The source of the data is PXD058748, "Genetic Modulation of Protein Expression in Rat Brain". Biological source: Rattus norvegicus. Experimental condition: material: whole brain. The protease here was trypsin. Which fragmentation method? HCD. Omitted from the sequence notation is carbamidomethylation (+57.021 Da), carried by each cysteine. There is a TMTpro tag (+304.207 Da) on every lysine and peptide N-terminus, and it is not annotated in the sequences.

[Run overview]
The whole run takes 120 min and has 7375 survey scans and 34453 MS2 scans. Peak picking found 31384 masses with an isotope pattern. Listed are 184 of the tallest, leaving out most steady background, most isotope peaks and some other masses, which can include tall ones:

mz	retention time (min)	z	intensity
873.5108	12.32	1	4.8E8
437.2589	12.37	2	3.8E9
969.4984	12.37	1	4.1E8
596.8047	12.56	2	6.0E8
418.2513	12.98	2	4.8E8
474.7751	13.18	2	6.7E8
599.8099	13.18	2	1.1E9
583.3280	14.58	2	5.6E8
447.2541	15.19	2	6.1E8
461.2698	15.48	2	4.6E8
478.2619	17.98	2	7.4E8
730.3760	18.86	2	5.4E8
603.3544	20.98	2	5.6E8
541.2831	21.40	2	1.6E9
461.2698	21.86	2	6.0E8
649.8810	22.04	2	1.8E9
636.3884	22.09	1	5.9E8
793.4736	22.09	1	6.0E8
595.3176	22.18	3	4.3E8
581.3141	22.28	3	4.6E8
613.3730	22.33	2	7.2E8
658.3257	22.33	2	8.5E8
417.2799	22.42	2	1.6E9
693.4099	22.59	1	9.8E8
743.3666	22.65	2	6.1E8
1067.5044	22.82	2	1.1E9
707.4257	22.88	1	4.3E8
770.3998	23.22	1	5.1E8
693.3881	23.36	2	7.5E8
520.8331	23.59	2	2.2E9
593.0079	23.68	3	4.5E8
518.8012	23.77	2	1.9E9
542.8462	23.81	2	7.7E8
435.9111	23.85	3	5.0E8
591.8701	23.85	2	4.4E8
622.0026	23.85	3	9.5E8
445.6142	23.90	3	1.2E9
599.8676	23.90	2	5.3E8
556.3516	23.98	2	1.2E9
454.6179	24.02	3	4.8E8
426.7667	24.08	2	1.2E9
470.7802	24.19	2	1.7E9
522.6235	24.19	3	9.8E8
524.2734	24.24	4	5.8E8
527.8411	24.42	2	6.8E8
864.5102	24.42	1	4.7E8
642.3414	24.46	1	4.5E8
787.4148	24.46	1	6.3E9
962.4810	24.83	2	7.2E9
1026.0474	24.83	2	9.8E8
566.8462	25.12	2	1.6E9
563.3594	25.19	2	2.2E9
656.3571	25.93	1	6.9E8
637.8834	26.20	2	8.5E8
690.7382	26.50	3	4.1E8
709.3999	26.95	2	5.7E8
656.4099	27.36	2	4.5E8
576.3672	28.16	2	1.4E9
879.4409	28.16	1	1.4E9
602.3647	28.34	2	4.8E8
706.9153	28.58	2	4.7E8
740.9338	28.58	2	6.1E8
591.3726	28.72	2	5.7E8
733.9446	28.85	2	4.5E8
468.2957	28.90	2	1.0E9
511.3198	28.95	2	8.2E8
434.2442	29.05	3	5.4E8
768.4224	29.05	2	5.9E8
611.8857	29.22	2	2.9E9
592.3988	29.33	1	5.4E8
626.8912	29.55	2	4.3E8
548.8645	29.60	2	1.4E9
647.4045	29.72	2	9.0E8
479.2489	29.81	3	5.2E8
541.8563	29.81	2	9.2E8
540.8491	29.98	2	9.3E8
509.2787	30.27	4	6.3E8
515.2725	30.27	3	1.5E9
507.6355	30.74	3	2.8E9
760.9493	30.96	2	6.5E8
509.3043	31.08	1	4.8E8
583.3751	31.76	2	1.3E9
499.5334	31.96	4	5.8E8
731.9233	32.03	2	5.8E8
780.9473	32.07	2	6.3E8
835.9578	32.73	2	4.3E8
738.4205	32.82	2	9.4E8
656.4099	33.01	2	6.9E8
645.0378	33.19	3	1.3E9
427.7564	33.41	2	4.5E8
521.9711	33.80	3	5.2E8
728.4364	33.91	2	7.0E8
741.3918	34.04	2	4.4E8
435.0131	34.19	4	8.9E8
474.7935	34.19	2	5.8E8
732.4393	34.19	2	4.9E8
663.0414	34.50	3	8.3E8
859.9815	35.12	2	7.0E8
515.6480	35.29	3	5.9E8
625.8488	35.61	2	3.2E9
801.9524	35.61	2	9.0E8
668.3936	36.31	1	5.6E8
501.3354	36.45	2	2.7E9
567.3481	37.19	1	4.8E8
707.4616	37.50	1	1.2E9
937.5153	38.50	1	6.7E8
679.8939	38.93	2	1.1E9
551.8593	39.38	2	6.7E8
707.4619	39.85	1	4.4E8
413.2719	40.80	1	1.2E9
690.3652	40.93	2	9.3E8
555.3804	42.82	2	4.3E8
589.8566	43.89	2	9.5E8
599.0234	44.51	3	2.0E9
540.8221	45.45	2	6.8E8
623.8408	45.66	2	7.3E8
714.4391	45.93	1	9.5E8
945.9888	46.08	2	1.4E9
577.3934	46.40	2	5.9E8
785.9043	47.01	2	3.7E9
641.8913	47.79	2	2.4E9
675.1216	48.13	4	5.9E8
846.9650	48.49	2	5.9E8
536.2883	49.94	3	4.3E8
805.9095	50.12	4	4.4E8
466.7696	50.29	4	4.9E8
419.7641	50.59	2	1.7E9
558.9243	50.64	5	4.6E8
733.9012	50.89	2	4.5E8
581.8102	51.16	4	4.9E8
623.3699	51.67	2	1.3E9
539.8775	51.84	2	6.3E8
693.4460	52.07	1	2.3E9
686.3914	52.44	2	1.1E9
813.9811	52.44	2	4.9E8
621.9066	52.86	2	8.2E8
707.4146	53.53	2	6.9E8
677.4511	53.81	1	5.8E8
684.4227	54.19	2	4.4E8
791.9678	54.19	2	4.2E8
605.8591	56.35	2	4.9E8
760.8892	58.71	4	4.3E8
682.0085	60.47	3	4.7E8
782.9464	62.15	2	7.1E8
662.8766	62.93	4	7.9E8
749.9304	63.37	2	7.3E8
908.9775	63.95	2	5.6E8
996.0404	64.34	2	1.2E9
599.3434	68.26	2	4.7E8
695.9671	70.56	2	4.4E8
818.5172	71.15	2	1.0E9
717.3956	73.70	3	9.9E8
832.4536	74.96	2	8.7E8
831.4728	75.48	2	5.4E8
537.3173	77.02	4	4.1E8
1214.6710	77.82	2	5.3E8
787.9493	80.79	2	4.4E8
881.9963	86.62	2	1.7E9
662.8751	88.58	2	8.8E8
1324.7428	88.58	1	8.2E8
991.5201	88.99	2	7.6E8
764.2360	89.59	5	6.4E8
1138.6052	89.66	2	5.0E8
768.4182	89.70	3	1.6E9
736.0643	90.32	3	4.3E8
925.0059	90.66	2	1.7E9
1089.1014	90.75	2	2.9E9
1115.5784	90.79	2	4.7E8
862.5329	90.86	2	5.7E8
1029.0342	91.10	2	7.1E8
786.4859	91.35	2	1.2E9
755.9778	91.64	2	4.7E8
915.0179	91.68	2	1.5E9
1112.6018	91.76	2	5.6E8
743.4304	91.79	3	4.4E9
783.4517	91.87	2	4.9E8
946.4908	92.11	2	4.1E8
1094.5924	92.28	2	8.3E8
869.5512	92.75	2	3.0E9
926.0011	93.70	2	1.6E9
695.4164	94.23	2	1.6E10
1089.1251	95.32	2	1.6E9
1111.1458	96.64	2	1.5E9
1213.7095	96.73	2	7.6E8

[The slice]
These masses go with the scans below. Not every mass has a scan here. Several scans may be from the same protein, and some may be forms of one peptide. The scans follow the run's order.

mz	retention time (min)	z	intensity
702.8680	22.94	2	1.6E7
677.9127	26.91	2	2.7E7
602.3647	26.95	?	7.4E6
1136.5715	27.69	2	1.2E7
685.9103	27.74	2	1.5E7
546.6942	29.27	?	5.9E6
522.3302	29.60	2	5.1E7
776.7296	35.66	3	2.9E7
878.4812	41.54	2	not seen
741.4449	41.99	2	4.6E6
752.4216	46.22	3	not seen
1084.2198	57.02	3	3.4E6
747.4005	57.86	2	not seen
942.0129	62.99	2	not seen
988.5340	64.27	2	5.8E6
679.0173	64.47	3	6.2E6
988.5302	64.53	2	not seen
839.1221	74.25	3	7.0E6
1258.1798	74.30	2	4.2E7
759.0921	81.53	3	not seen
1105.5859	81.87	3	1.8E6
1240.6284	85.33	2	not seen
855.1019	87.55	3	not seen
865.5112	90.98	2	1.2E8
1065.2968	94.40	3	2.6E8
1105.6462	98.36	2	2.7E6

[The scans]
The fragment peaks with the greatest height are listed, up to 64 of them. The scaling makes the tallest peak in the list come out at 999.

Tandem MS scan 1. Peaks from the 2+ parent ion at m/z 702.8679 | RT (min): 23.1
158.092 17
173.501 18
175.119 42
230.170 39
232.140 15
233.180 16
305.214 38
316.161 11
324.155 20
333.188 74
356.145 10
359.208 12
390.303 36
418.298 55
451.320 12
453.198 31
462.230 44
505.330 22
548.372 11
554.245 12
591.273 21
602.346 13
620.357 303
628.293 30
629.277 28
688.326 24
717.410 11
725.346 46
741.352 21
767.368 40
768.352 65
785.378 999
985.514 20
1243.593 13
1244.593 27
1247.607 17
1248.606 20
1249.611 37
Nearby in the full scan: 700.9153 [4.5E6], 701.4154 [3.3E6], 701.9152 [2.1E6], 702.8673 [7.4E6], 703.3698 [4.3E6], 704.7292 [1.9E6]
Possible sequences:
1. LSDPPEETGR (confidence 0.99)
Assigned peaks:
| m/z | ion |
|---|---|
| 158.09 | y1-17 |
| 175.12 | y1 |
| 232.14 | y2 |
| 305.21 | intact tag |
| 316.16 | y3-17 |
| 324.16 | internal PPE |
| 333.19 | y3 |
| 356.15 | internal PEE |
| 390.30 | a1 |
| 418.30 | b1 |
| 453.20 | internal PPEE |
| 462.23 | y4 |
| 505.33 | b2 |
| 554.25 | internal PPEET |
| 591.27 | y5 |
| 602.35 | b3-18 |
| 620.36 | b3 |
| 688.33 | y6 |
| 717.41 | b4 |
| 767.37 | y7-18 |
| 768.35 | y7-17 |
| 785.38 | y7 |

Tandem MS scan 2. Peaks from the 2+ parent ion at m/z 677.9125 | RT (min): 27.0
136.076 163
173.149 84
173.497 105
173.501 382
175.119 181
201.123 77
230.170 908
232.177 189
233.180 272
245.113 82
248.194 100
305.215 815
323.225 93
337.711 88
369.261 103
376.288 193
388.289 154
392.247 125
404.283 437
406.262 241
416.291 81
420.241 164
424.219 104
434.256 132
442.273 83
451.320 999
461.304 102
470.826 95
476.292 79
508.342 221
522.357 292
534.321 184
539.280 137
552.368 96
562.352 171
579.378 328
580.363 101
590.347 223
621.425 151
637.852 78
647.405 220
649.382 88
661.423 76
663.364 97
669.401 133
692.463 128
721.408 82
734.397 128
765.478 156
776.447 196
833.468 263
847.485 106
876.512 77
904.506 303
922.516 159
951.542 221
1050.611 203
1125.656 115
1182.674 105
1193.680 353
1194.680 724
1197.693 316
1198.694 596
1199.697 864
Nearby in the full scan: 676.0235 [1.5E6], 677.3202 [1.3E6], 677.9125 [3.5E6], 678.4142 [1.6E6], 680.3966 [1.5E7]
Possible sequences:
1. TQEALGK (confidence 0.98)
Assigned peaks:
| m/z | ion |
|---|---|
| 305.22 | intact tag |
| 406.26 | b1 |
| 451.32 | y1 |
| 508.34 | y2 |
| 534.32 | b2 |
| 621.43 | y3 |
| 663.36 | b3 |
| 669.40 | parent-17^2 |
| 692.46 | y4 |
| 734.40 | b4 |
| 847.49 | b5 |
| 876.51 | a6 |
| 904.51 | b6 |

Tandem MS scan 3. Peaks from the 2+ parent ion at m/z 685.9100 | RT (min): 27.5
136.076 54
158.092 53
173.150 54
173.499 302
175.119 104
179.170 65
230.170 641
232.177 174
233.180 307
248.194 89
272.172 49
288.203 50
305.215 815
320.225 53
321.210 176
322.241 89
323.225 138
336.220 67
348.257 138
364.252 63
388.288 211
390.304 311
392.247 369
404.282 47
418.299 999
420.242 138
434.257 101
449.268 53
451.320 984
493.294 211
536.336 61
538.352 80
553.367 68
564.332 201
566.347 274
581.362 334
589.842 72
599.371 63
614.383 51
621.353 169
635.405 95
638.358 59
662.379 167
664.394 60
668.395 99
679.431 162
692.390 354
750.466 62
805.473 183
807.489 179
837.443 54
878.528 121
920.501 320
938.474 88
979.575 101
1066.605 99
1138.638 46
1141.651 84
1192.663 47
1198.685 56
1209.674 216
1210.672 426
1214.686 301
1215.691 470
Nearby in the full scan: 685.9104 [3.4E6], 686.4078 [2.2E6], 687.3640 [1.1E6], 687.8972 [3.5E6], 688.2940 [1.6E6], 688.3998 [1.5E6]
Possible sequences:
1. STAGALDK (confidence 0.99)
Assigned peaks:
| m/z | ion |
|---|---|
| 305.22 | intact tag |
| 364.25 | a1 |
| 392.25 | b1 |
| 451.32 | y1 |
| 493.29 | b2 |
| 536.34 | a3 |
| 564.33 | b3 |
| 566.35 | y2 |
| 621.35 | b4 |
| 664.39 | a5 |
| 679.43 | y3 |
| 692.39 | b5 |
| 750.47 | y4 |
| 805.47 | b6 |
| 807.49 | y5 |
| 878.53 | y6 |
| 920.50 | b7 |
| 979.58 | y7 |

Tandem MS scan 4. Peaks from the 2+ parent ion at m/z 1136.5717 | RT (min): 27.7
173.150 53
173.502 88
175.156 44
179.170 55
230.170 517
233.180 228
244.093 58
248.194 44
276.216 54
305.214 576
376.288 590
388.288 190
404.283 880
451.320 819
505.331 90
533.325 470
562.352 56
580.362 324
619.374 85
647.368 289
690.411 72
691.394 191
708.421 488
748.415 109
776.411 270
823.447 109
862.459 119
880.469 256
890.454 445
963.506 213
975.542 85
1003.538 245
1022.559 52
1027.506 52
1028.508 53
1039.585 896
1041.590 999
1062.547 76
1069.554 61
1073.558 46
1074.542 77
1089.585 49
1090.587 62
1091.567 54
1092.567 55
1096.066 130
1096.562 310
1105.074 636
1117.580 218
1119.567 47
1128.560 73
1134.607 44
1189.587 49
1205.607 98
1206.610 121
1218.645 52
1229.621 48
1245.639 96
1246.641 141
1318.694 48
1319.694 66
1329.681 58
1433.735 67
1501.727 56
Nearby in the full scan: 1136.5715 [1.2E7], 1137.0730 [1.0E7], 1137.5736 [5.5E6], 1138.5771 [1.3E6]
Possible sequences:
1. VENENLNQM(+15.99)GDQEK (confidence 0.99)
Assigned peaks:
| m/z | ion |
|---|---|
| 244.09 | internal EN |
| 305.21 | intact tag |
| 376.29 | a1 |
| 404.28 | b1 |
| 451.32 | y1 |
| 505.33 | a2 |
| 533.33 | b2 |
| 562.35 | y2-18 |
| 580.36 | y2 |
| 619.37 | a3 |
| 647.37 | b3 |
| 690.41 | y3-18 |
| 691.39 | y3-17 |
| 708.42 | y3 |
| 748.42 | a4 |
| 776.41 | b4 |
| 823.45 | y4 |
| 862.46 | y5-18 |
| 880.47 | y5 |
| 890.45 | b5 |
| 963.51 | y6-64 |
| 975.54 | a6 |
| 1003.54 | b6 |
| 1027.51 | y6 |
| 1028.51 | y6 13C |
| 1089.59 | a7 |
| 1090.59 | a7 13C |
| 1091.57 | y7-64 |
| 1092.57 | y7-64 13C |
| 1117.58 | b7 |
| 1205.61 | y8-64 |
| 1206.61 | y8-64 13C |
| 1245.64 | b8 |
| 1246.64 | b8 13C |
| 1318.69 | y9-64 |
| 1319.69 | y9-64 13C |

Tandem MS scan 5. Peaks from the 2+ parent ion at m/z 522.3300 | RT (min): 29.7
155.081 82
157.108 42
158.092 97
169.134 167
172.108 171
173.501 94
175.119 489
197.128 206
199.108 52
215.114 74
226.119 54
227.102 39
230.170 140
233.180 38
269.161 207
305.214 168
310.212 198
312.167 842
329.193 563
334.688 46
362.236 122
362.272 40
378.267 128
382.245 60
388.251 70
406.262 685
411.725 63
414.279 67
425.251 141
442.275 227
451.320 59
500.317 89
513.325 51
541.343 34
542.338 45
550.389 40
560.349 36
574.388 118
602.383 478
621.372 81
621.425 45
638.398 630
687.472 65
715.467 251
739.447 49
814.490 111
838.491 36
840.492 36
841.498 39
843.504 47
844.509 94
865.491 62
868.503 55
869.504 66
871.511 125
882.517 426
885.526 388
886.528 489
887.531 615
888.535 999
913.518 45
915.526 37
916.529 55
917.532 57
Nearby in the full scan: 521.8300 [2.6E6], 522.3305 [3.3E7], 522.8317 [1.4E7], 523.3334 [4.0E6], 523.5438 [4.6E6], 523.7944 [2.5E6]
Possible sequences:
1. TPVLPGR (confidence 0.95)
Assigned peaks:
| m/z | ion |
|---|---|
| 155.08 | internal PG |
| 157.11 | y1-18 |
| 158.09 | y1-17 |
| 169.13 | internal PV-28 |
| 175.12 | y1 |
| 197.13 | internal PV |
| 215.11 | y2-17 |
| 305.21 | intact tag |
| 310.21 | internal PVL |
| 312.17 | y3-17 |
| 329.19 | y3 |
| 378.27 | a1 |
| 406.26 | b1 |
| 425.25 | y4-17 |
| 442.28 | y4 |
| 513.33 | parent-18^2 |
| 541.34 | y5 |
| 574.39 | a3 |
| 602.38 | b3 |
| 621.37 | y6-17 |
| 638.40 | y6 |
| 687.47 | a4 |
| 715.47 | b4 |

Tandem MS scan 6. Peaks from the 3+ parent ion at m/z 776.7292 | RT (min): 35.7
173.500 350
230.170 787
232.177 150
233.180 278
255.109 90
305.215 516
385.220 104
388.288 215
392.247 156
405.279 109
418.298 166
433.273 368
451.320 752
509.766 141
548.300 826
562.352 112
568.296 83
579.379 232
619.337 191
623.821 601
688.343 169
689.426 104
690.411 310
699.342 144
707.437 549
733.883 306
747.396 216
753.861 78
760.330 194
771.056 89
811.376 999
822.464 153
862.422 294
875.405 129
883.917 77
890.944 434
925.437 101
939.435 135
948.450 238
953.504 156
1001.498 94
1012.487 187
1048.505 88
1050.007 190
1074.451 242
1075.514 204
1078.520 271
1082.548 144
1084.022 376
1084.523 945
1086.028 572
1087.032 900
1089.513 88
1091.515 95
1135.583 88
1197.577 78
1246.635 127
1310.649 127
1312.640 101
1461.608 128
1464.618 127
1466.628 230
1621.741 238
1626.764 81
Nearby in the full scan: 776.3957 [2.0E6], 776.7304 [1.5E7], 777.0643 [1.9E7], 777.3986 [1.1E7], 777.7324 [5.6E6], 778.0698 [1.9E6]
Possible sequences:
1. QDAQDRLDEMDQQK (confidence 0.99)
Assigned peaks:
| m/z | ion |
|---|---|
| 305.22 | intact tag |
| 385.22 | internal DRL |
| 405.28 | a1 |
| 433.27 | b1 |
| 451.32 | y1 |
| 509.77 | b6^2 |
| 548.30 | b2 |
| 562.35 | y2-17 |
| 579.38 | y2 |
| 619.34 | b3 |
| 623.82 | b8^2 |
| 688.34 | b9^2 |
| 689.43 | y3-18 |
| 690.41 | y3-17 |
| 707.44 | y3 |
| 733.88 | y9^2 |
| 747.40 | b4 |
| 753.86 | b10^2 |
| 771.06 | parent-17^3 |
| 811.38 | b11^2 |
| 822.46 | y4 |
| 862.42 | b5 |
| 875.41 | b12^2 |
| 890.94 | y12^2 |
| 939.44 | b13^2 |
| 948.45 | y13^2 |
| 953.50 | y5 |
| 1001.50 | b6-17 |
| 1082.55 | y6 |
| 1197.58 | y7 |
| 1246.64 | b8 |
| 1310.65 | y8 |
| 1621.74 | b11 |

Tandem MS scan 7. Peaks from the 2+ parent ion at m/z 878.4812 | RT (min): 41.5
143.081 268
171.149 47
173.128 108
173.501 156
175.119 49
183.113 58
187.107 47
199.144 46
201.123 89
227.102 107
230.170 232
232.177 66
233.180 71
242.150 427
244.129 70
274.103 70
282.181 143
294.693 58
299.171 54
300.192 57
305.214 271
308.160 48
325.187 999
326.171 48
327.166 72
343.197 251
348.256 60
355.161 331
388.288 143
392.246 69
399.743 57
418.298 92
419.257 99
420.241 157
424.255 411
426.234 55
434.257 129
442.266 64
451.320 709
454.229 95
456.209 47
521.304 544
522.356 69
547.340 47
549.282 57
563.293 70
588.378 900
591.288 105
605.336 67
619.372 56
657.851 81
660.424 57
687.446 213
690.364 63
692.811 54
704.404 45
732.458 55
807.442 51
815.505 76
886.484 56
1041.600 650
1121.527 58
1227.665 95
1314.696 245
Possible sequences:
1. DEGEGTVELAK (confidence 0.90)
Assigned peaks:
| m/z | ion |
|---|---|
| 305.21 | intact tag |
| 392.25 | a1 |
| 420.24 | b1 |
| 451.32 | y1 |
| 522.36 | y2 |
| 549.28 | b2 |
| 1121.53 | b8 |

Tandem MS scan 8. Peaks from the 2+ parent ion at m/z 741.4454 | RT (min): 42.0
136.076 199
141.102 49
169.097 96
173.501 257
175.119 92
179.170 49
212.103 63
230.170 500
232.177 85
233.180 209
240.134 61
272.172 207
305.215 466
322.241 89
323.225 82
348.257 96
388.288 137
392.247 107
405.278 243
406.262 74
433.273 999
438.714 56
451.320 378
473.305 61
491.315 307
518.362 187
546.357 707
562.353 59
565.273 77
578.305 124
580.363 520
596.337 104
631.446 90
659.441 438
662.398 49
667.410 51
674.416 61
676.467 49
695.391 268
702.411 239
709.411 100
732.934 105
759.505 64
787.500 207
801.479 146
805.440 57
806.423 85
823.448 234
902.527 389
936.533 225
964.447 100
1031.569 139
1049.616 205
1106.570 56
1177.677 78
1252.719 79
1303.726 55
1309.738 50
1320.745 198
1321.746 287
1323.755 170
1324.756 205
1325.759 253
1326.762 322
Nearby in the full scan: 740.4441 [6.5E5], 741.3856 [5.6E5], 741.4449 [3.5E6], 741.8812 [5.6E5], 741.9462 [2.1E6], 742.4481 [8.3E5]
Possible sequences:
1. QLLQDEK (confidence 0.99)
Assigned peaks:
| m/z | ion |
|---|---|
| 305.22 | intact tag |
| 405.28 | a1 |
| 433.27 | b1 |
| 451.32 | y1 |
| 518.36 | a2 |
| 546.36 | b2 |
| 562.35 | y2-18 |
| 580.36 | y2 |
| 631.45 | a3 |
| 659.44 | b3 |
| 695.39 | y3 |
| 732.93 | parent-17^2 |
| 759.51 | a4 |
| 787.50 | b4 |
| 805.44 | y4-18 |
| 806.42 | y4-17 |
| 823.45 | y4 |
| 902.53 | b5 |
| 936.53 | y5 |
| 1031.57 | b6 |
| 1049.62 | y6 |

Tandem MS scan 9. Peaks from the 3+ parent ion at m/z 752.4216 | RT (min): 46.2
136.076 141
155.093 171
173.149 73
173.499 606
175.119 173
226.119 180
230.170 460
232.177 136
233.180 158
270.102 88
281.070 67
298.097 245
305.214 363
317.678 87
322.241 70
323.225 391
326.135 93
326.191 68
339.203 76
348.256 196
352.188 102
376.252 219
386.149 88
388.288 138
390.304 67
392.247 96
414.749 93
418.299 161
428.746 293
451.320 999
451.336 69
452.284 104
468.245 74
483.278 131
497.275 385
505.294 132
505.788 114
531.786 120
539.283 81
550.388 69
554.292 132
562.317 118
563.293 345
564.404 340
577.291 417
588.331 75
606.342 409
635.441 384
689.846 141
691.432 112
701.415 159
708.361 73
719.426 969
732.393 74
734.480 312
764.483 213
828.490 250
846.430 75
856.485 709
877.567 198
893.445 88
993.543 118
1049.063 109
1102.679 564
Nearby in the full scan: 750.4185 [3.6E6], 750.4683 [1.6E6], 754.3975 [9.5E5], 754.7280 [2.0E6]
Possible sequences:
1. AETLHHCPQLEALK (confidence 0.99)
Assigned peaks:
| m/z | ion |
|---|---|
| 226.12 | internal PQ |
| 270.10 | internal HC-28 |
| 298.10 | internal HC |
| 305.21 | intact tag |
| 339.20 | internal PQL |
| 348.26 | a1 |
| 376.25 | b1 |
| 386.15 | internal CPQ |
| 428.75 | b5^2 |
| 451.32 | y1 |
| 468.25 | internal PQLE |
| 497.28 | b6^2 |
| 505.29 | b2 |
| 539.28 | internal PQLEA |
| 564.40 | y2 |
| 577.29 | b7^2 |
| 588.33 | b3-18 |
| 606.34 | b3 |
| 635.44 | y3 |
| 689.85 | b9^2 |
| 691.43 | a4 |
| 701.42 | b4-18 |
| 719.43 | b4 |
| 764.48 | y4 |
| 828.49 | a5 |
| 846.43 | b12^2 |
| 856.49 | b5 |
| 877.57 | y5 |
| 993.54 | b6 |
| 1102.68 | y7 |

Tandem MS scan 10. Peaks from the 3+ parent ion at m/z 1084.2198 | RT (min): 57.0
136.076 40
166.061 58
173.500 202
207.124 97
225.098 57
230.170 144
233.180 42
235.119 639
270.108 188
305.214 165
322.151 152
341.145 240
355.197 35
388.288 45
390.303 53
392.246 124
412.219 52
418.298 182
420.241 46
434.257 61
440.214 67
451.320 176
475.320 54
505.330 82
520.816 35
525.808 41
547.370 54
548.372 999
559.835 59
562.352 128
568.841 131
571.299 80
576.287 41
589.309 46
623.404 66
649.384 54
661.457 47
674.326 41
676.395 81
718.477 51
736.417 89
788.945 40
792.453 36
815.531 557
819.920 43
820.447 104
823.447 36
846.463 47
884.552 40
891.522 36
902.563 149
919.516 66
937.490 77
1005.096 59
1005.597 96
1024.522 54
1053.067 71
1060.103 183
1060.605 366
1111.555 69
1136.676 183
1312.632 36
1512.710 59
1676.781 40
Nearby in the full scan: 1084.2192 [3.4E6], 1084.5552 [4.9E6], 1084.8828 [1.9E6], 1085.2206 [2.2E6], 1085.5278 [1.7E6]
Possible sequences:
1. LGSSSSNSSGGSAEYPGDAVPHSPGLPK (confidence 0.99)
Assigned peaks:
| m/z | ion |
|---|---|
| 136.08 | immonium Y |
| 207.12 | internal PH-28 |
| 225.10 | internal HS |
| 235.12 | internal PH |
| 270.11 | internal PGD |
| 305.21 | intact tag |
| 322.15 | internal PHS |
| 341.15 | internal PGDA |
| 355.20 | internal SPGL |
| 390.30 | a1 |
| 418.30 | b1 |
| 440.21 | internal PGDAV |
| 451.32 | y1 |
| 475.32 | b2 |
| 548.37 | y2 |
| 559.84 | y8-18^2 |
| 562.35 | b3 |
| 568.84 | y8^2 |
| 589.31 | internal PHSPGL |
| 649.38 | b4 |
| 661.46 | y3 |
| 718.48 | y4 |
| 736.42 | b5 |
| 815.53 | y5 |
| 823.45 | b6 |
| 884.55 | y6-18 |
| 902.56 | y6 |
| 937.49 | b7 |
| 1024.52 | b8 |
| 1111.56 | b9 |
| 1136.68 | y8 |
| 1312.63 | b12 |
| 1512.71 | b14 |

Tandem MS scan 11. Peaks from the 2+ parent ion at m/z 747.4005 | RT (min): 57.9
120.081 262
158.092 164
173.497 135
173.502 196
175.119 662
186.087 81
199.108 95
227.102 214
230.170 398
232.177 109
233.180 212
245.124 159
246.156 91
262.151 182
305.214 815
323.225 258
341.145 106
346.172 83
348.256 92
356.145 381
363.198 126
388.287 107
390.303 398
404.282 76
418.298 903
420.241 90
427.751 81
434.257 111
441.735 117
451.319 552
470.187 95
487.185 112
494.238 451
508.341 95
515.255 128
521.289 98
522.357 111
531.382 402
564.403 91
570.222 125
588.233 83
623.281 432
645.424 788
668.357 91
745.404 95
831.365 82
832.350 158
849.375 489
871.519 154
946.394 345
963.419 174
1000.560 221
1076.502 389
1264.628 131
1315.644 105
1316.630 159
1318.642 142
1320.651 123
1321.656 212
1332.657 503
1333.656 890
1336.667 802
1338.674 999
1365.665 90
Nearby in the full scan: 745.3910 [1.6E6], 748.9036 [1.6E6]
Possible sequences:
1. LLNPEEMTSR (confidence 0.99)
Assigned peaks:
| m/z | ion |
|---|---|
| 158.09 | y1-17 |
| 175.12 | y1 |
| 199.11 | internal PE-28 |
| 227.10 | internal PE |
| 245.12 | y2-17 |
| 262.15 | y2 |
| 305.21 | intact tag |
| 341.15 | internal NPE |
| 346.17 | y3-17 |
| 356.15 | internal PEE |
| 363.20 | y3 |
| 390.30 | a1 |
| 418.30 | b1 |
| 470.19 | internal NPEE |
| 487.19 | internal PEEM |
| 494.24 | y4 |
| 531.38 | b2 |
| 588.23 | internal PEEMT |
| 623.28 | y5 |
| 645.42 | b3 |
| 831.37 | y7-18 |
| 832.35 | y7-17 |
| 849.38 | y7 |
| 871.52 | b5 |
| 946.39 | y8-17 |
| 963.42 | y8 |
| 1000.56 | b6 |
| 1076.50 | y9 |

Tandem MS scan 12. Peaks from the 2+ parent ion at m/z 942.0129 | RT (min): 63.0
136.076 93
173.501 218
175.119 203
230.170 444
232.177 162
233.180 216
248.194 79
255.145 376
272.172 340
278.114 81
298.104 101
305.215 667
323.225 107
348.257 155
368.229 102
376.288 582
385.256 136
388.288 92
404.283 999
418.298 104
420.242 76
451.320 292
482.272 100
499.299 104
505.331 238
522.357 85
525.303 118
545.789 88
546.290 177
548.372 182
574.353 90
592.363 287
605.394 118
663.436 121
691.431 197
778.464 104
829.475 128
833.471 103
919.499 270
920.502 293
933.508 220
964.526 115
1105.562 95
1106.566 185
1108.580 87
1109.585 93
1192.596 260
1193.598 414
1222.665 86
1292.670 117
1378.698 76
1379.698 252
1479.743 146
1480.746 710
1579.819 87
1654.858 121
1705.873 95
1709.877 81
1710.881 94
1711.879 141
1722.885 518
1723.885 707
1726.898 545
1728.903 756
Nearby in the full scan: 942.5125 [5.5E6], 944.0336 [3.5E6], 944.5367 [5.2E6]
Possible sequences:
1. VTSVSGESGLYNLPR (confidence 0.99)
Assigned peaks:
| m/z | ion |
|---|---|
| 136.08 | immonium Y |
| 175.12 | y1 |
| 255.15 | y2-17 |
| 272.17 | y2 |
| 278.11 | internal YN |
| 305.22 | intact tag |
| 368.23 | y3-17 |
| 376.29 | a1 |
| 385.26 | y3 |
| 404.28 | b1 |
| 482.27 | y4-17 |
| 499.30 | y4 |
| 505.33 | b2 |
| 574.35 | b3-18 |
| 592.36 | b3 |
| 663.44 | a4 |
| 691.43 | b4 |
| 778.46 | b5 |
| 919.50 | y8 |
| 920.50 | y8 13C |
| 933.51 | parent-17^2 |
| 964.53 | b7 |
| 1105.56 | y10 |
| 1108.58 | b9 |
| 1109.59 | b9 13C |
| 1192.60 | y11 |
| 1378.70 | y13 |
| 1479.74 | y14 |

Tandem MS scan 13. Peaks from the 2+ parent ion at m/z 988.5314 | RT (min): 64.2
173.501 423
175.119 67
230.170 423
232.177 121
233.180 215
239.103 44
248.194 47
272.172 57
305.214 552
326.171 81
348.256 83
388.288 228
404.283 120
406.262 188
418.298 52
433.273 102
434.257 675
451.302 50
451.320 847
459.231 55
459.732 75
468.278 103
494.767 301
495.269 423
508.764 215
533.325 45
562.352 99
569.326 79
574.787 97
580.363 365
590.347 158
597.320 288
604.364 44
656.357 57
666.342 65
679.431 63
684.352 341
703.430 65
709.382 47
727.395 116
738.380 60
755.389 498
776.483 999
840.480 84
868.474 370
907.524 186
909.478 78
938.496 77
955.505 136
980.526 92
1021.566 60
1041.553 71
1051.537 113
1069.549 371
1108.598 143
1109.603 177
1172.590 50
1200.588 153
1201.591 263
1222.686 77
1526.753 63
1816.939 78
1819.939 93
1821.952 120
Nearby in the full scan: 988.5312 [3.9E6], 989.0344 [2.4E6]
Possible sequences:
1. EYSALSNMPVEK (confidence 0.99)
Assigned peaks:
| m/z | ion |
|---|---|
| 305.21 | intact tag |
| 326.17 | internal PVE |
| 406.26 | a1 |
| 434.26 | b1 |
| 451.32 | y1 |
| 562.35 | y2-18 |
| 569.33 | a2 |
| 580.36 | y2 |
| 597.32 | b2 |
| 656.36 | a3 |
| 666.34 | b3-18 |
| 679.43 | y3 |
| 684.35 | b3 |
| 727.40 | a4 |
| 755.39 | b4 |
| 776.48 | y4 |
| 840.48 | a5 |
| 868.47 | b5 |
| 907.52 | y5 |
| 955.51 | b6 |
| 1021.57 | y6 |
| 1041.55 | a7 |
| 1051.54 | b7-18 |
| 1069.55 | b7 |
| 1108.60 | y7 |
| 1109.60 | y7 13C |
| 1172.59 | a8 |
| 1200.59 | b8 |

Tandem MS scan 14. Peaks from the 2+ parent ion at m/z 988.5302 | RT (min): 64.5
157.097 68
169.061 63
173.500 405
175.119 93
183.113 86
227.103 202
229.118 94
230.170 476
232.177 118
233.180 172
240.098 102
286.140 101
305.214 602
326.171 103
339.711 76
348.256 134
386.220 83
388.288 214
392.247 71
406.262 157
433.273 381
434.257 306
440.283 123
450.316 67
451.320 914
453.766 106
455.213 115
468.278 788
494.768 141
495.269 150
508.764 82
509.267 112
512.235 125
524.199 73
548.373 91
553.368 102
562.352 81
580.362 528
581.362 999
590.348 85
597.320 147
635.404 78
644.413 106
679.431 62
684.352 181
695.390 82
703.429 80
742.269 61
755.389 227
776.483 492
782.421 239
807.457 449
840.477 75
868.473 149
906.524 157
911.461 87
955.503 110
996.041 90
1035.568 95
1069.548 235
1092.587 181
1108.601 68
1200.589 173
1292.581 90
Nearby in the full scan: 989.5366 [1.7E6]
Same precursor as scan 13 and at about the same time. The peaks in common include that scan's b6, b7, b8, y1, y2, y3, y4 and y7.
Possible sequences:
1. EYSALSNMPVEK (confidence 0.90)
Assigned peaks:
| m/z | ion |
|---|---|
| 305.21 | intact tag |
| 326.17 | internal PVE |
| 406.26 | a1 |
| 434.26 | b1 |
| 451.32 | y1 |
| 562.35 | y2-18 |
| 580.36 | y2 |
| 597.32 | b2 |
| 679.43 | y3 |
| 684.35 | b3 |
| 755.39 | b4 |
| 776.48 | y4 |
| 840.48 | a5 |
| 868.47 | b5 |
| 955.50 | b6 |
| 1069.55 | b7 |
| 1108.60 | y7 |
| 1200.59 | b8 |

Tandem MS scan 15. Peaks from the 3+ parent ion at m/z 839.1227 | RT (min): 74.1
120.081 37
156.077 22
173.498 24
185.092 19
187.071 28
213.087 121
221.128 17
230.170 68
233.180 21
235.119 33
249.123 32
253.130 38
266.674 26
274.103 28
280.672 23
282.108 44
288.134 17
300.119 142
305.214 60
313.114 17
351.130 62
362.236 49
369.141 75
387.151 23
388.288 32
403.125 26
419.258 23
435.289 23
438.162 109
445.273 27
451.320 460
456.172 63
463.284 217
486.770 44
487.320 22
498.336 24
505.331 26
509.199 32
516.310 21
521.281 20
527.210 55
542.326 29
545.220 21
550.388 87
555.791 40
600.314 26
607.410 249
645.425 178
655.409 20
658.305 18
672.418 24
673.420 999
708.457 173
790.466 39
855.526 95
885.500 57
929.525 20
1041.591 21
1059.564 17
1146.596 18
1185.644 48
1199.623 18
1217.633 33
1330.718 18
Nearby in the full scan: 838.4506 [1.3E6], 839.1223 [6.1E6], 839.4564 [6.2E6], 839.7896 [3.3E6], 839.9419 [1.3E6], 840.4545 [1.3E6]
Possible sequences:
1. GTPIPDSSSALGSGEFTGVK (confidence 0.99)
Assigned peaks:
| m/z | ion |
|---|---|
| 120.08 | immonium F |
| 185.09 | internal PD-28 |
| 187.07 | internal GE |
| 213.09 | internal PD |
| 221.13 | internal FT-28 |
| 249.12 | internal FT |
| 274.10 | internal SGE |
| 282.11 | internal PDS-18 |
| 300.12 | internal PDS |
| 305.21 | intact tag |
| 362.24 | b1 |
| 387.15 | internal PDSS |
| 419.26 | y5-18^2 |
| 435.29 | a2 |
| 445.27 | b2-18 |
| 451.32 | y1 |
| 463.28 | b2 |
| 542.33 | b3-18 |
| 545.22 | internal PDSSSA |
| 550.39 | y2 |
| 607.41 | y3 |
| 645.43 | a4 |
| 655.41 | b4-18 |
| 673.42 | b4 |
| 708.46 | y4 |
| 855.53 | y5 |
| 885.50 | b6 |
| 1041.59 | y7 |
| 1059.56 | b8 |
| 1146.60 | b9 |
| 1185.64 | y9 |
| 1199.62 | b10-18 |
| 1217.63 | b10 |
| 1330.72 | b11 |

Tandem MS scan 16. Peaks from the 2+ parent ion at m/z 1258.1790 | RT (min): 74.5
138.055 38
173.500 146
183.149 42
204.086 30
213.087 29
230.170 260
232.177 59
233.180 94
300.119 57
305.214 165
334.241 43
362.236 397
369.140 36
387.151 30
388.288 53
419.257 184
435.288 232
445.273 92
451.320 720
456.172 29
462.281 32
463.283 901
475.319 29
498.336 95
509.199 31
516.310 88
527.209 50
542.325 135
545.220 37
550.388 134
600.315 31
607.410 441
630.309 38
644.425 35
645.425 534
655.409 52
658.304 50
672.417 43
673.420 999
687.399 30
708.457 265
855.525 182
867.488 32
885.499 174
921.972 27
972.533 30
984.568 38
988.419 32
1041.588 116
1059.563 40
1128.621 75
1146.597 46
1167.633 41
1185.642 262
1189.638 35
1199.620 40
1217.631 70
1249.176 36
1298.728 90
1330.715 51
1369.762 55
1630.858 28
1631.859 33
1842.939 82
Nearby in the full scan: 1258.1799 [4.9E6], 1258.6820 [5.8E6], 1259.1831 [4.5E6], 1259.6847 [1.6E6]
The same neutral mass as scan 15, in a different charge state and at about the same time. Shared peaks include scan 15's b11, y1, y2, y3, y4, y5, y7 and y9.
Possible sequences:
1. GTPIPDSSSALGSGEFTGVK (confidence 0.99)
Assigned peaks:
| m/z | ion |
|---|---|
| 213.09 | internal PD |
| 300.12 | internal PDS |
| 305.21 | intact tag |
| 334.24 | a1 |
| 362.24 | b1 |
| 387.15 | internal PDSS |
| 435.29 | a2 |
| 445.27 | b2-18 |
| 451.32 | y1 |
| 463.28 | b2 |
| 542.33 | b3-18 |
| 545.22 | internal PDSSSA |
| 550.39 | y2 |
| 607.41 | y3 |
| 645.43 | a4 |
| 655.41 | b4-18 |
| 673.42 | b4 |
| 708.46 | y4 |
| 855.53 | y5 |
| 867.49 | b6-18 |
| 885.50 | b6 |
| 921.97 | y16^2 |
| 972.53 | b7 |
| 984.57 | y6 |
| 1041.59 | y7 |
| 1059.56 | b8 |
| 1128.62 | y8 |
| 1146.60 | b9 |
| 1167.63 | y9-18 |
| 1185.64 | y9 |
| 1189.64 | a10 |
| 1199.62 | b10-18 |
| 1217.63 | b10 |
| 1249.18 | parent-18^2 |
| 1298.73 | y10 |
| 1330.72 | b11 |
| 1369.76 | y11 |
| 1630.86 | y14 |
| 1631.86 | y14 13C |
| 1842.94 | y16 |

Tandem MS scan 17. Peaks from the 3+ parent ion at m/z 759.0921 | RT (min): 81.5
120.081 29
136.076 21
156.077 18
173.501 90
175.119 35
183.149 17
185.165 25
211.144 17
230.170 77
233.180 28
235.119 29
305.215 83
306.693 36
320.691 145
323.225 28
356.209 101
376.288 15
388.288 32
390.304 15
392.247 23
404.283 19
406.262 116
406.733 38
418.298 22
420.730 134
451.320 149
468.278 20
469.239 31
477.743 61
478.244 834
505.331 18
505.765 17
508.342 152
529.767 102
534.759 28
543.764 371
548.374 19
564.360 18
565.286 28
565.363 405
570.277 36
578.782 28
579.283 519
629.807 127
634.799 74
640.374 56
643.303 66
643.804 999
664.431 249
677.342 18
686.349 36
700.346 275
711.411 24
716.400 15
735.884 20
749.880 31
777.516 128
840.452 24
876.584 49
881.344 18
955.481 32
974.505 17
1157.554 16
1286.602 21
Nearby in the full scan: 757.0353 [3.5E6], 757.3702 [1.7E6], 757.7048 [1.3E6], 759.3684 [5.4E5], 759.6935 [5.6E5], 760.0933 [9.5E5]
Possible sequences:
1. TPHAEDMAELVIVGGK (confidence 0.99)
Assigned peaks:
| m/z | ion |
|---|---|
| 235.12 | internal PH |
| 305.22 | intact tag |
| 320.69 | b3^2 |
| 356.21 | b4^2 |
| 406.26 | b1 |
| 420.73 | b5^2 |
| 451.32 | y1 |
| 469.24 | b6-18^2 |
| 478.24 | b6^2 |
| 508.34 | y2 |
| 534.76 | b7-18^2 |
| 543.76 | b7^2 |
| 565.36 | y3 |
| 570.28 | b8-18^2 |
| 579.28 | b8^2 |
| 634.80 | b9-18^2 |
| 640.37 | b3 |
| 643.80 | b9^2 |
| 664.43 | y4 |
| 700.35 | b10^2 |
| 711.41 | b4 |
| 749.88 | b11^2 |
| 777.52 | y5 |
| 840.45 | b5 |
| 876.58 | y6 |
| 955.48 | b6 |
| 1157.55 | b8 |
| 1286.60 | b9 |

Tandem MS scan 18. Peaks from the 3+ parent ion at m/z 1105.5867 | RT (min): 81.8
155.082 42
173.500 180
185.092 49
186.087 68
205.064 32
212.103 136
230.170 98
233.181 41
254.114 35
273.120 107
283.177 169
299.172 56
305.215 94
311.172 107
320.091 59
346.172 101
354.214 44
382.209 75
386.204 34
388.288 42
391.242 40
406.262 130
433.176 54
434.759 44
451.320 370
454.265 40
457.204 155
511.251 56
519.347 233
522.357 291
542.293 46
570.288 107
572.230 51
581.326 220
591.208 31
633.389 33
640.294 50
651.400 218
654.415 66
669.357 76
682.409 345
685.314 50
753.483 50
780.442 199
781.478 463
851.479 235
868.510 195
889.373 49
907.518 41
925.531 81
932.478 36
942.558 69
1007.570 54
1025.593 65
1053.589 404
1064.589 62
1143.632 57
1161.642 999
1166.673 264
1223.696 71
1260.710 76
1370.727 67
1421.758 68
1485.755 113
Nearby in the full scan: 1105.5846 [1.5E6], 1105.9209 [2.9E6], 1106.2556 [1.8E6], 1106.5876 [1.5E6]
Possible sequences:
1. TIYVSGQIGM(+15.99)DPSSGQLVPGGVAEEAK (confidence 0.99)
Assigned peaks:
| m/z | ion |
|---|---|
| 155.08 | internal PG |
| 185.09 | internal PS |
| 186.09 | internal GQ |
| 205.06 | internal GM(+15.99) |
| 212.10 | internal PGG |
| 273.12 | internal SGQ |
| 299.17 | internal GQI |
| 305.22 | intact tag |
| 311.17 | internal VPGG |
| 320.09 | internal GM(+15.99)D |
| 382.21 | y4-17^2 |
| 386.20 | internal SGQI |
| 406.26 | b1 |
| 433.18 | internal IGM(+15.99)D |
| 451.32 | y1 |
| 457.20 | internal PSSGQ |
| 511.25 | internal PGGVAE |
| 519.35 | b2 |
| 522.36 | y2 |
| 570.29 | internal PSSGQL |
| 581.33 | y9^2 |
| 633.39 | y3-18 |
| 651.40 | y3 |
| 654.42 | a3 |
| 682.41 | b3 |
| 753.48 | a4 |
| 780.44 | y4 |
| 781.48 | b4 |
| 851.48 | y5 |
| 868.51 | b5 |
| 907.52 | b6-18 |
| 925.53 | b6 |
| 1007.57 | y7 |
| 1025.59 | a7 |
| 1053.59 | b7 |
| 1064.59 | y8 |
| 1143.63 | y9-18 |
| 1161.64 | y9 |
| 1166.67 | b8 |
| 1223.70 | b9 |
| 1260.71 | y10 |
| 1370.73 | b10 |
| 1421.76 | b11-64 |
| 1485.76 | b11 |

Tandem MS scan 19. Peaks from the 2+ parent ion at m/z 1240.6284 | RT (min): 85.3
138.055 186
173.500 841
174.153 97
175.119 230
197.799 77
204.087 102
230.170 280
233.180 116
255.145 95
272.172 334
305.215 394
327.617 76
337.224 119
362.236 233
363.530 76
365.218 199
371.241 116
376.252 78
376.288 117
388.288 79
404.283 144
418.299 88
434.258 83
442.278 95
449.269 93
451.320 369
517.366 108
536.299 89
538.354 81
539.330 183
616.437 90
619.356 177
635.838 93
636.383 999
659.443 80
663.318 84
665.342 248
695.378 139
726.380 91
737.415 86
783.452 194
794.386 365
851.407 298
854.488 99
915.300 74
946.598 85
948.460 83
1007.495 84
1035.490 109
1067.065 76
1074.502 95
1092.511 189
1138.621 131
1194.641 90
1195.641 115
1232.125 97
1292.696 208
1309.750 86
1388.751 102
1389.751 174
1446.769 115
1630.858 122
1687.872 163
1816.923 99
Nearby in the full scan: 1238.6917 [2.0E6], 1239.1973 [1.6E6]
Possible sequences:
1. GSSEEGPSGPPGPWAFPPAVPR (confidence 0.99)
Assigned peaks:
| m/z | ion |
|---|---|
| 175.12 | y1 |
| 255.15 | y2-17 |
| 272.17 | y2 |
| 305.22 | intact tag |
| 362.24 | b1 |
| 365.22 | internal PPAV |
| 371.24 | y3 |
| 442.28 | y4 |
| 449.27 | b2 |
| 536.30 | b3 |
| 539.33 | y5 |
| 619.36 | y6-17 |
| 636.38 | y6 |
| 665.34 | b4 |
| 783.45 | y7 |
| 794.39 | b5 |
| 851.41 | b6 |
| 854.49 | y8 |
| 948.46 | b7 |
| 1007.50 | y20-18^2 |
| 1035.49 | b8 |
| 1074.50 | b9-18 |
| 1092.51 | b9 |
| 1194.64 | y11 |
| 1195.64 | y11 13C |
| 1232.13 | parent-17^2 |
| 1388.75 | y13 |

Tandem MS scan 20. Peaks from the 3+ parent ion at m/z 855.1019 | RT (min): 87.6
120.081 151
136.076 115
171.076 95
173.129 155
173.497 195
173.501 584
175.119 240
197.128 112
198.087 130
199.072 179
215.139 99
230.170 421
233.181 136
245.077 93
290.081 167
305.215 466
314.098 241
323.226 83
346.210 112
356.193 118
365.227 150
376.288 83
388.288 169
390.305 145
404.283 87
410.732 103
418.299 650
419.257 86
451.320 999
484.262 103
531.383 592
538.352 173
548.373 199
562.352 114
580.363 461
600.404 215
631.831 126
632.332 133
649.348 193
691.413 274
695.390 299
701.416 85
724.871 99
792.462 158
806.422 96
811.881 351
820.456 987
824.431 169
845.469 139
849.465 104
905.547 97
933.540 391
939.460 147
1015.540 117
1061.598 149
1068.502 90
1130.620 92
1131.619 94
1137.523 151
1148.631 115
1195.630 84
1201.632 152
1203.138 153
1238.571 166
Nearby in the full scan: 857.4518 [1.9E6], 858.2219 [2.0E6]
Possible sequences:
1. LLCELQSIM(+15.99)SEDEDEK (confidence 0.90)
Assigned peaks:
| m/z | ion |
|---|---|
| 245.08 | internal ED |
| 290.08 | internal CE |
| 305.22 | intact tag |
| 390.31 | a1 |
| 418.30 | b1 |
| 451.32 | y1 |
| 531.38 | b2 |
| 562.35 | y2-18 |
| 580.36 | y2 |
| 691.41 | b3 |
| 695.39 | y3 |
| 792.46 | a4 |
| 806.42 | y4-18 |
| 820.46 | b4 |
| 824.43 | y4 |
| 905.55 | a5 |
| 933.54 | b5 |
| 939.46 | y5 |
| 1061.60 | b6 |
| 1068.50 | y6 |
| 1130.62 | b7-18 |
| 1131.62 | b7-18 13C |
| 1137.52 | y7-18 |
| 1148.63 | b7 |
| 1238.57 | y8-64 |

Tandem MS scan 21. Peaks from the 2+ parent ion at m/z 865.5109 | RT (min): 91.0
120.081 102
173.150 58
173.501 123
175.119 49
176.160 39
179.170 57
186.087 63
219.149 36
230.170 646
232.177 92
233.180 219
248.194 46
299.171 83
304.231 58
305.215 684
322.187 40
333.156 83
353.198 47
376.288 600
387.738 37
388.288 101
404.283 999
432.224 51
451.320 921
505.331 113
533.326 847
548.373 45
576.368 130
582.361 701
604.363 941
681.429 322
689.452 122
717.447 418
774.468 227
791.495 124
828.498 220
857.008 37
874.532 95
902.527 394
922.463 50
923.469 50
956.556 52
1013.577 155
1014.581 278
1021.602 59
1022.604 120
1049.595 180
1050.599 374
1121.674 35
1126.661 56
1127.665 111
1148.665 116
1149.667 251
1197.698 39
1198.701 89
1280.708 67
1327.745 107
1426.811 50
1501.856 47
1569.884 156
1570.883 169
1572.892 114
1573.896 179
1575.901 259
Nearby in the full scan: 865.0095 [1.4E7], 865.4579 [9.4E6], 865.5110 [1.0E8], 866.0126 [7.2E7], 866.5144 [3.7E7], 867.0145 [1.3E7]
Possible sequences:
1. VEALGQFVMK (confidence 0.99)
Assigned peaks:
| m/z | ion |
|---|---|
| 120.08 | immonium F |
| 186.09 | internal GQ |
| 299.17 | internal LGQ |
| 305.22 | intact tag |
| 333.16 | internal GQF |
| 376.29 | a1 |
| 404.28 | b1 |
| 432.22 | internal GQFV |
| 451.32 | y1 |
| 505.33 | a2 |
| 533.33 | b2 |
| 576.37 | a3 |
| 582.36 | y2 |
| 604.36 | b3 |
| 681.43 | y3 |
| 689.45 | a4 |
| 717.45 | b4 |
| 774.47 | b5 |
| 828.50 | y4 |
| 874.53 | a6 |
| 902.53 | b6 |
| 956.56 | y5 |
| 1013.58 | y6 |
| 1021.60 | a7 |
| 1049.60 | b7 |
| 1126.66 | y7 |
| 1148.67 | b8 |
| 1197.70 | y8 |

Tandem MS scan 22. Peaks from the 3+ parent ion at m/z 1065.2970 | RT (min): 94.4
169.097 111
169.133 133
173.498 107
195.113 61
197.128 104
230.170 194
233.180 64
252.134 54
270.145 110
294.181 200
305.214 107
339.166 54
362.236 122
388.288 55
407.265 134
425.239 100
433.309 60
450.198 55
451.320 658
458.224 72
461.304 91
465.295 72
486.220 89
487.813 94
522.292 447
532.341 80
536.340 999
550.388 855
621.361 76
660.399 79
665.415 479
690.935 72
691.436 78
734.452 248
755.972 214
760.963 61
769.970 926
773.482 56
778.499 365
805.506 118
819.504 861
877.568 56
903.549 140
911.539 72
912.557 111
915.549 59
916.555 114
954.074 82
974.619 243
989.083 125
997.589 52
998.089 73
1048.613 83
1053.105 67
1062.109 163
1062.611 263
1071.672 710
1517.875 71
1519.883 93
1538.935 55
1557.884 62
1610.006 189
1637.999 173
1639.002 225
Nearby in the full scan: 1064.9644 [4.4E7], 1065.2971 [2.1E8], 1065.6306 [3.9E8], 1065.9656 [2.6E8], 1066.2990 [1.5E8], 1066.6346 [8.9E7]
Possible sequences:
1. GVAGALRPLLQSAVPATSEPPVLDVK (confidence 0.99)
Assigned peaks:
| m/z | ion |
|---|---|
| 169.10 | internal PA |
| 169.13 | internal VP-28 |
| 195.11 | internal PP |
| 197.13 | internal VP |
| 252.13 | internal PAT-18 |
| 270.15 | internal PAT |
| 294.18 | internal PPV |
| 305.21 | intact tag |
| 362.24 | b1 |
| 407.27 | internal PPVL |
| 425.24 | internal PVLD |
| 433.31 | a2 |
| 451.32 | y1 |
| 461.30 | b2 |
| 465.30 | b7^2 |
| 486.22 | internal PATSE |
| 487.81 | y6^2 |
| 522.29 | internal PPVLD |
| 532.34 | b3 |
| 536.34 | y7^2 |
| 550.39 | y2 |
| 621.36 | internal PPVLDV |
| 660.40 | b5 |
| 665.42 | y3 |
| 690.94 | b11^2 |
| 691.44 | b11^2 13C |
| 734.45 | b12^2 |
| 760.96 | b13-18^2 |
| 769.97 | b13^2 |
| 773.48 | b6 |
| 778.50 | y4 |
| 819.50 | b14^2 |
| 877.57 | y5 |
| 903.55 | b16^2 |
| 912.56 | b7-17 |
| 954.07 | b17^2 |
| 974.62 | y6 |
| 989.08 | b18-17^2 |
| 997.59 | b18^2 |
| 998.09 | b18^2 13C |
| 1053.11 | b19-18^2 |
| 1062.11 | b19^2 |
| 1062.61 | b19^2 13C |
| 1071.67 | y7 |
| 1538.94 | b13 |
| 1610.01 | a14 |
| 1638.00 | b14 |
| 1639.00 | b14 13C |

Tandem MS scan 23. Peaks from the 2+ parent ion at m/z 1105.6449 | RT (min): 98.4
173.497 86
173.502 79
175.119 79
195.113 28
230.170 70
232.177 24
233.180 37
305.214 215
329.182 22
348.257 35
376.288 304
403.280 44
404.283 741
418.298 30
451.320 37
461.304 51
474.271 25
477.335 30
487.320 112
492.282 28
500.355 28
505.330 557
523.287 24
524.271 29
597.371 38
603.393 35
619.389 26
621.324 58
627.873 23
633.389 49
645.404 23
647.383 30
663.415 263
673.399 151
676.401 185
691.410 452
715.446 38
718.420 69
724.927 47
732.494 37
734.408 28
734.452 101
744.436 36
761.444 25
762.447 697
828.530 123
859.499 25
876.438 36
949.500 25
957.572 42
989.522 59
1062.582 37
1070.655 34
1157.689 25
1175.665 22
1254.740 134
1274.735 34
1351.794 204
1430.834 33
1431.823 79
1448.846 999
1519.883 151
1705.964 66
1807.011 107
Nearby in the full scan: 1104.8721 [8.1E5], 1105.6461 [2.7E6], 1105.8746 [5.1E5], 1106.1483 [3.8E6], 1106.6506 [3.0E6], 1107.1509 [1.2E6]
Possible sequences:
1. VTWAPPPSIELTNLLVR (confidence 0.99)
Assigned peaks:
| m/z | ion |
|---|---|
| 175.12 | y1 |
| 195.11 | internal PP |
| 305.21 | intact tag |
| 329.18 | internal LTN |
| 376.29 | a1 |
| 404.28 | b1 |
| 477.34 | a2 |
| 487.32 | b2-18 |
| 492.28 | internal PPPSI |
| 500.36 | y4 |
| 505.33 | b2 |
| 524.27 | internal PPSIE |
| 597.37 | y5-17 |
| 621.32 | internal PPPSIE |
| 627.87 | y11^2 |
| 663.42 | a3 |
| 673.40 | b3-18 |
| 676.40 | y12^2 |
| 691.41 | b3 |
| 715.45 | y6 |
| 724.93 | y13^2 |
| 734.45 | a4 |
| 744.44 | b4-18 |
| 762.45 | b4 |
| 828.53 | y7 |
| 859.50 | b5 |
| 957.57 | y8 |
| 1070.66 | y9 |
| 1157.69 | y10 |
| 1254.74 | y11 |
| 1351.79 | y12 |
| 1430.83 | y13-18 |
| 1431.82 | y13-17 |
| 1448.85 | y13 |
| 1519.88 | y14 |
| 1705.96 | y15 |
| 1807.01 | y16 |

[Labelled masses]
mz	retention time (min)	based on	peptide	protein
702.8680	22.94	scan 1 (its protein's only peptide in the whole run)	LSDPPEETGR	Cmc2 (rests on one peptide)
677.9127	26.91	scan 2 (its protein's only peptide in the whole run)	TQEALGK	Traf3ip1 (rests on one peptide)
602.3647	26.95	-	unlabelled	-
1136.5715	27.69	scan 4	VENENLNQM(+15.99)GDQEK	Gpr158
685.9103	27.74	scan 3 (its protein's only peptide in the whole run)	STAGALDK	Lrrc8c (rests on one peptide)
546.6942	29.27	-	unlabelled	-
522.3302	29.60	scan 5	TPVLPGR	Gpr158
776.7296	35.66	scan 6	QDAQDRLDEMDQQK	Eps15l1
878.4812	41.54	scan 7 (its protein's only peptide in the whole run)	DEGEGTVELAK	Arhgap22 (rests on one peptide)
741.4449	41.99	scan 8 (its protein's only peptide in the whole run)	QLLQDEK	Tax1bp1 (rests on one peptide)
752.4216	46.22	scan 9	AETLHHCPQLEALK	Hap1
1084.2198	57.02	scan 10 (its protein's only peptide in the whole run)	LGSSSSNSSGGSAEYPGDAVPHSPGLPK	Ppdpf (rests on one peptide)
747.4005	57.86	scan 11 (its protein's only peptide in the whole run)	LLNPEEMTSR	Prmt8 (rests on one peptide)
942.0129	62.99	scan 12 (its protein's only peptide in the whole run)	VTSVSGESGLYNLPR	Gab1 (rests on one peptide)
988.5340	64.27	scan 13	EYSALSNMPVEK	Enpep
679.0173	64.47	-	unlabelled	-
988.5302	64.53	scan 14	EYSALSNMPVEK	Enpep
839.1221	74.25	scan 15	GTPIPDSSSALGSGEFTGVK	Eps15l1
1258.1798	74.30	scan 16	GTPIPDSSSALGSGEFTGVK	Eps15l1
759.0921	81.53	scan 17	TPHAEDMAELVIVGGK	Cdh13
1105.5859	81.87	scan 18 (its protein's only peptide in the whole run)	TIYVSGQIGM(+15.99)DPSSGQLVPGGVAEEAK	Rida (rests on one peptide)
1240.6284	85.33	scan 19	GSSEEGPSGPPGPWAFPPAVPR	Inpp5j
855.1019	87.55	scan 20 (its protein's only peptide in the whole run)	LLCELQSIM(+15.99)SEDEDEK	Sfr1 (rests on one peptide)
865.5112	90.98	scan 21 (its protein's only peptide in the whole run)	VEALGQFVMK	Gnb5 (rests on one peptide)
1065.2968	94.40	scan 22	GVAGALRPLLQSAVPATSEPPVLDVK	Uqcrfs1
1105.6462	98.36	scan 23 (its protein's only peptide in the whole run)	VTWAPPPSIELTNLLVR	Fn1 (rests on one peptide)

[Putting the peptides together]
- Scans 4 and 5: 2 peptides of Metabotropic glycine receptor (Gpr158, D4A6L0). These scans cover residues 1088-1094 and 1125-1138 of its 1202 residues.
- Scans 6, 15 and 16: 2 peptides of Epidermal growth factor receptor substrate 15-like 1 (Eps15l1, A0A8I6A726). These scans cover residues 365-384 and 443-456 of its 925 residues.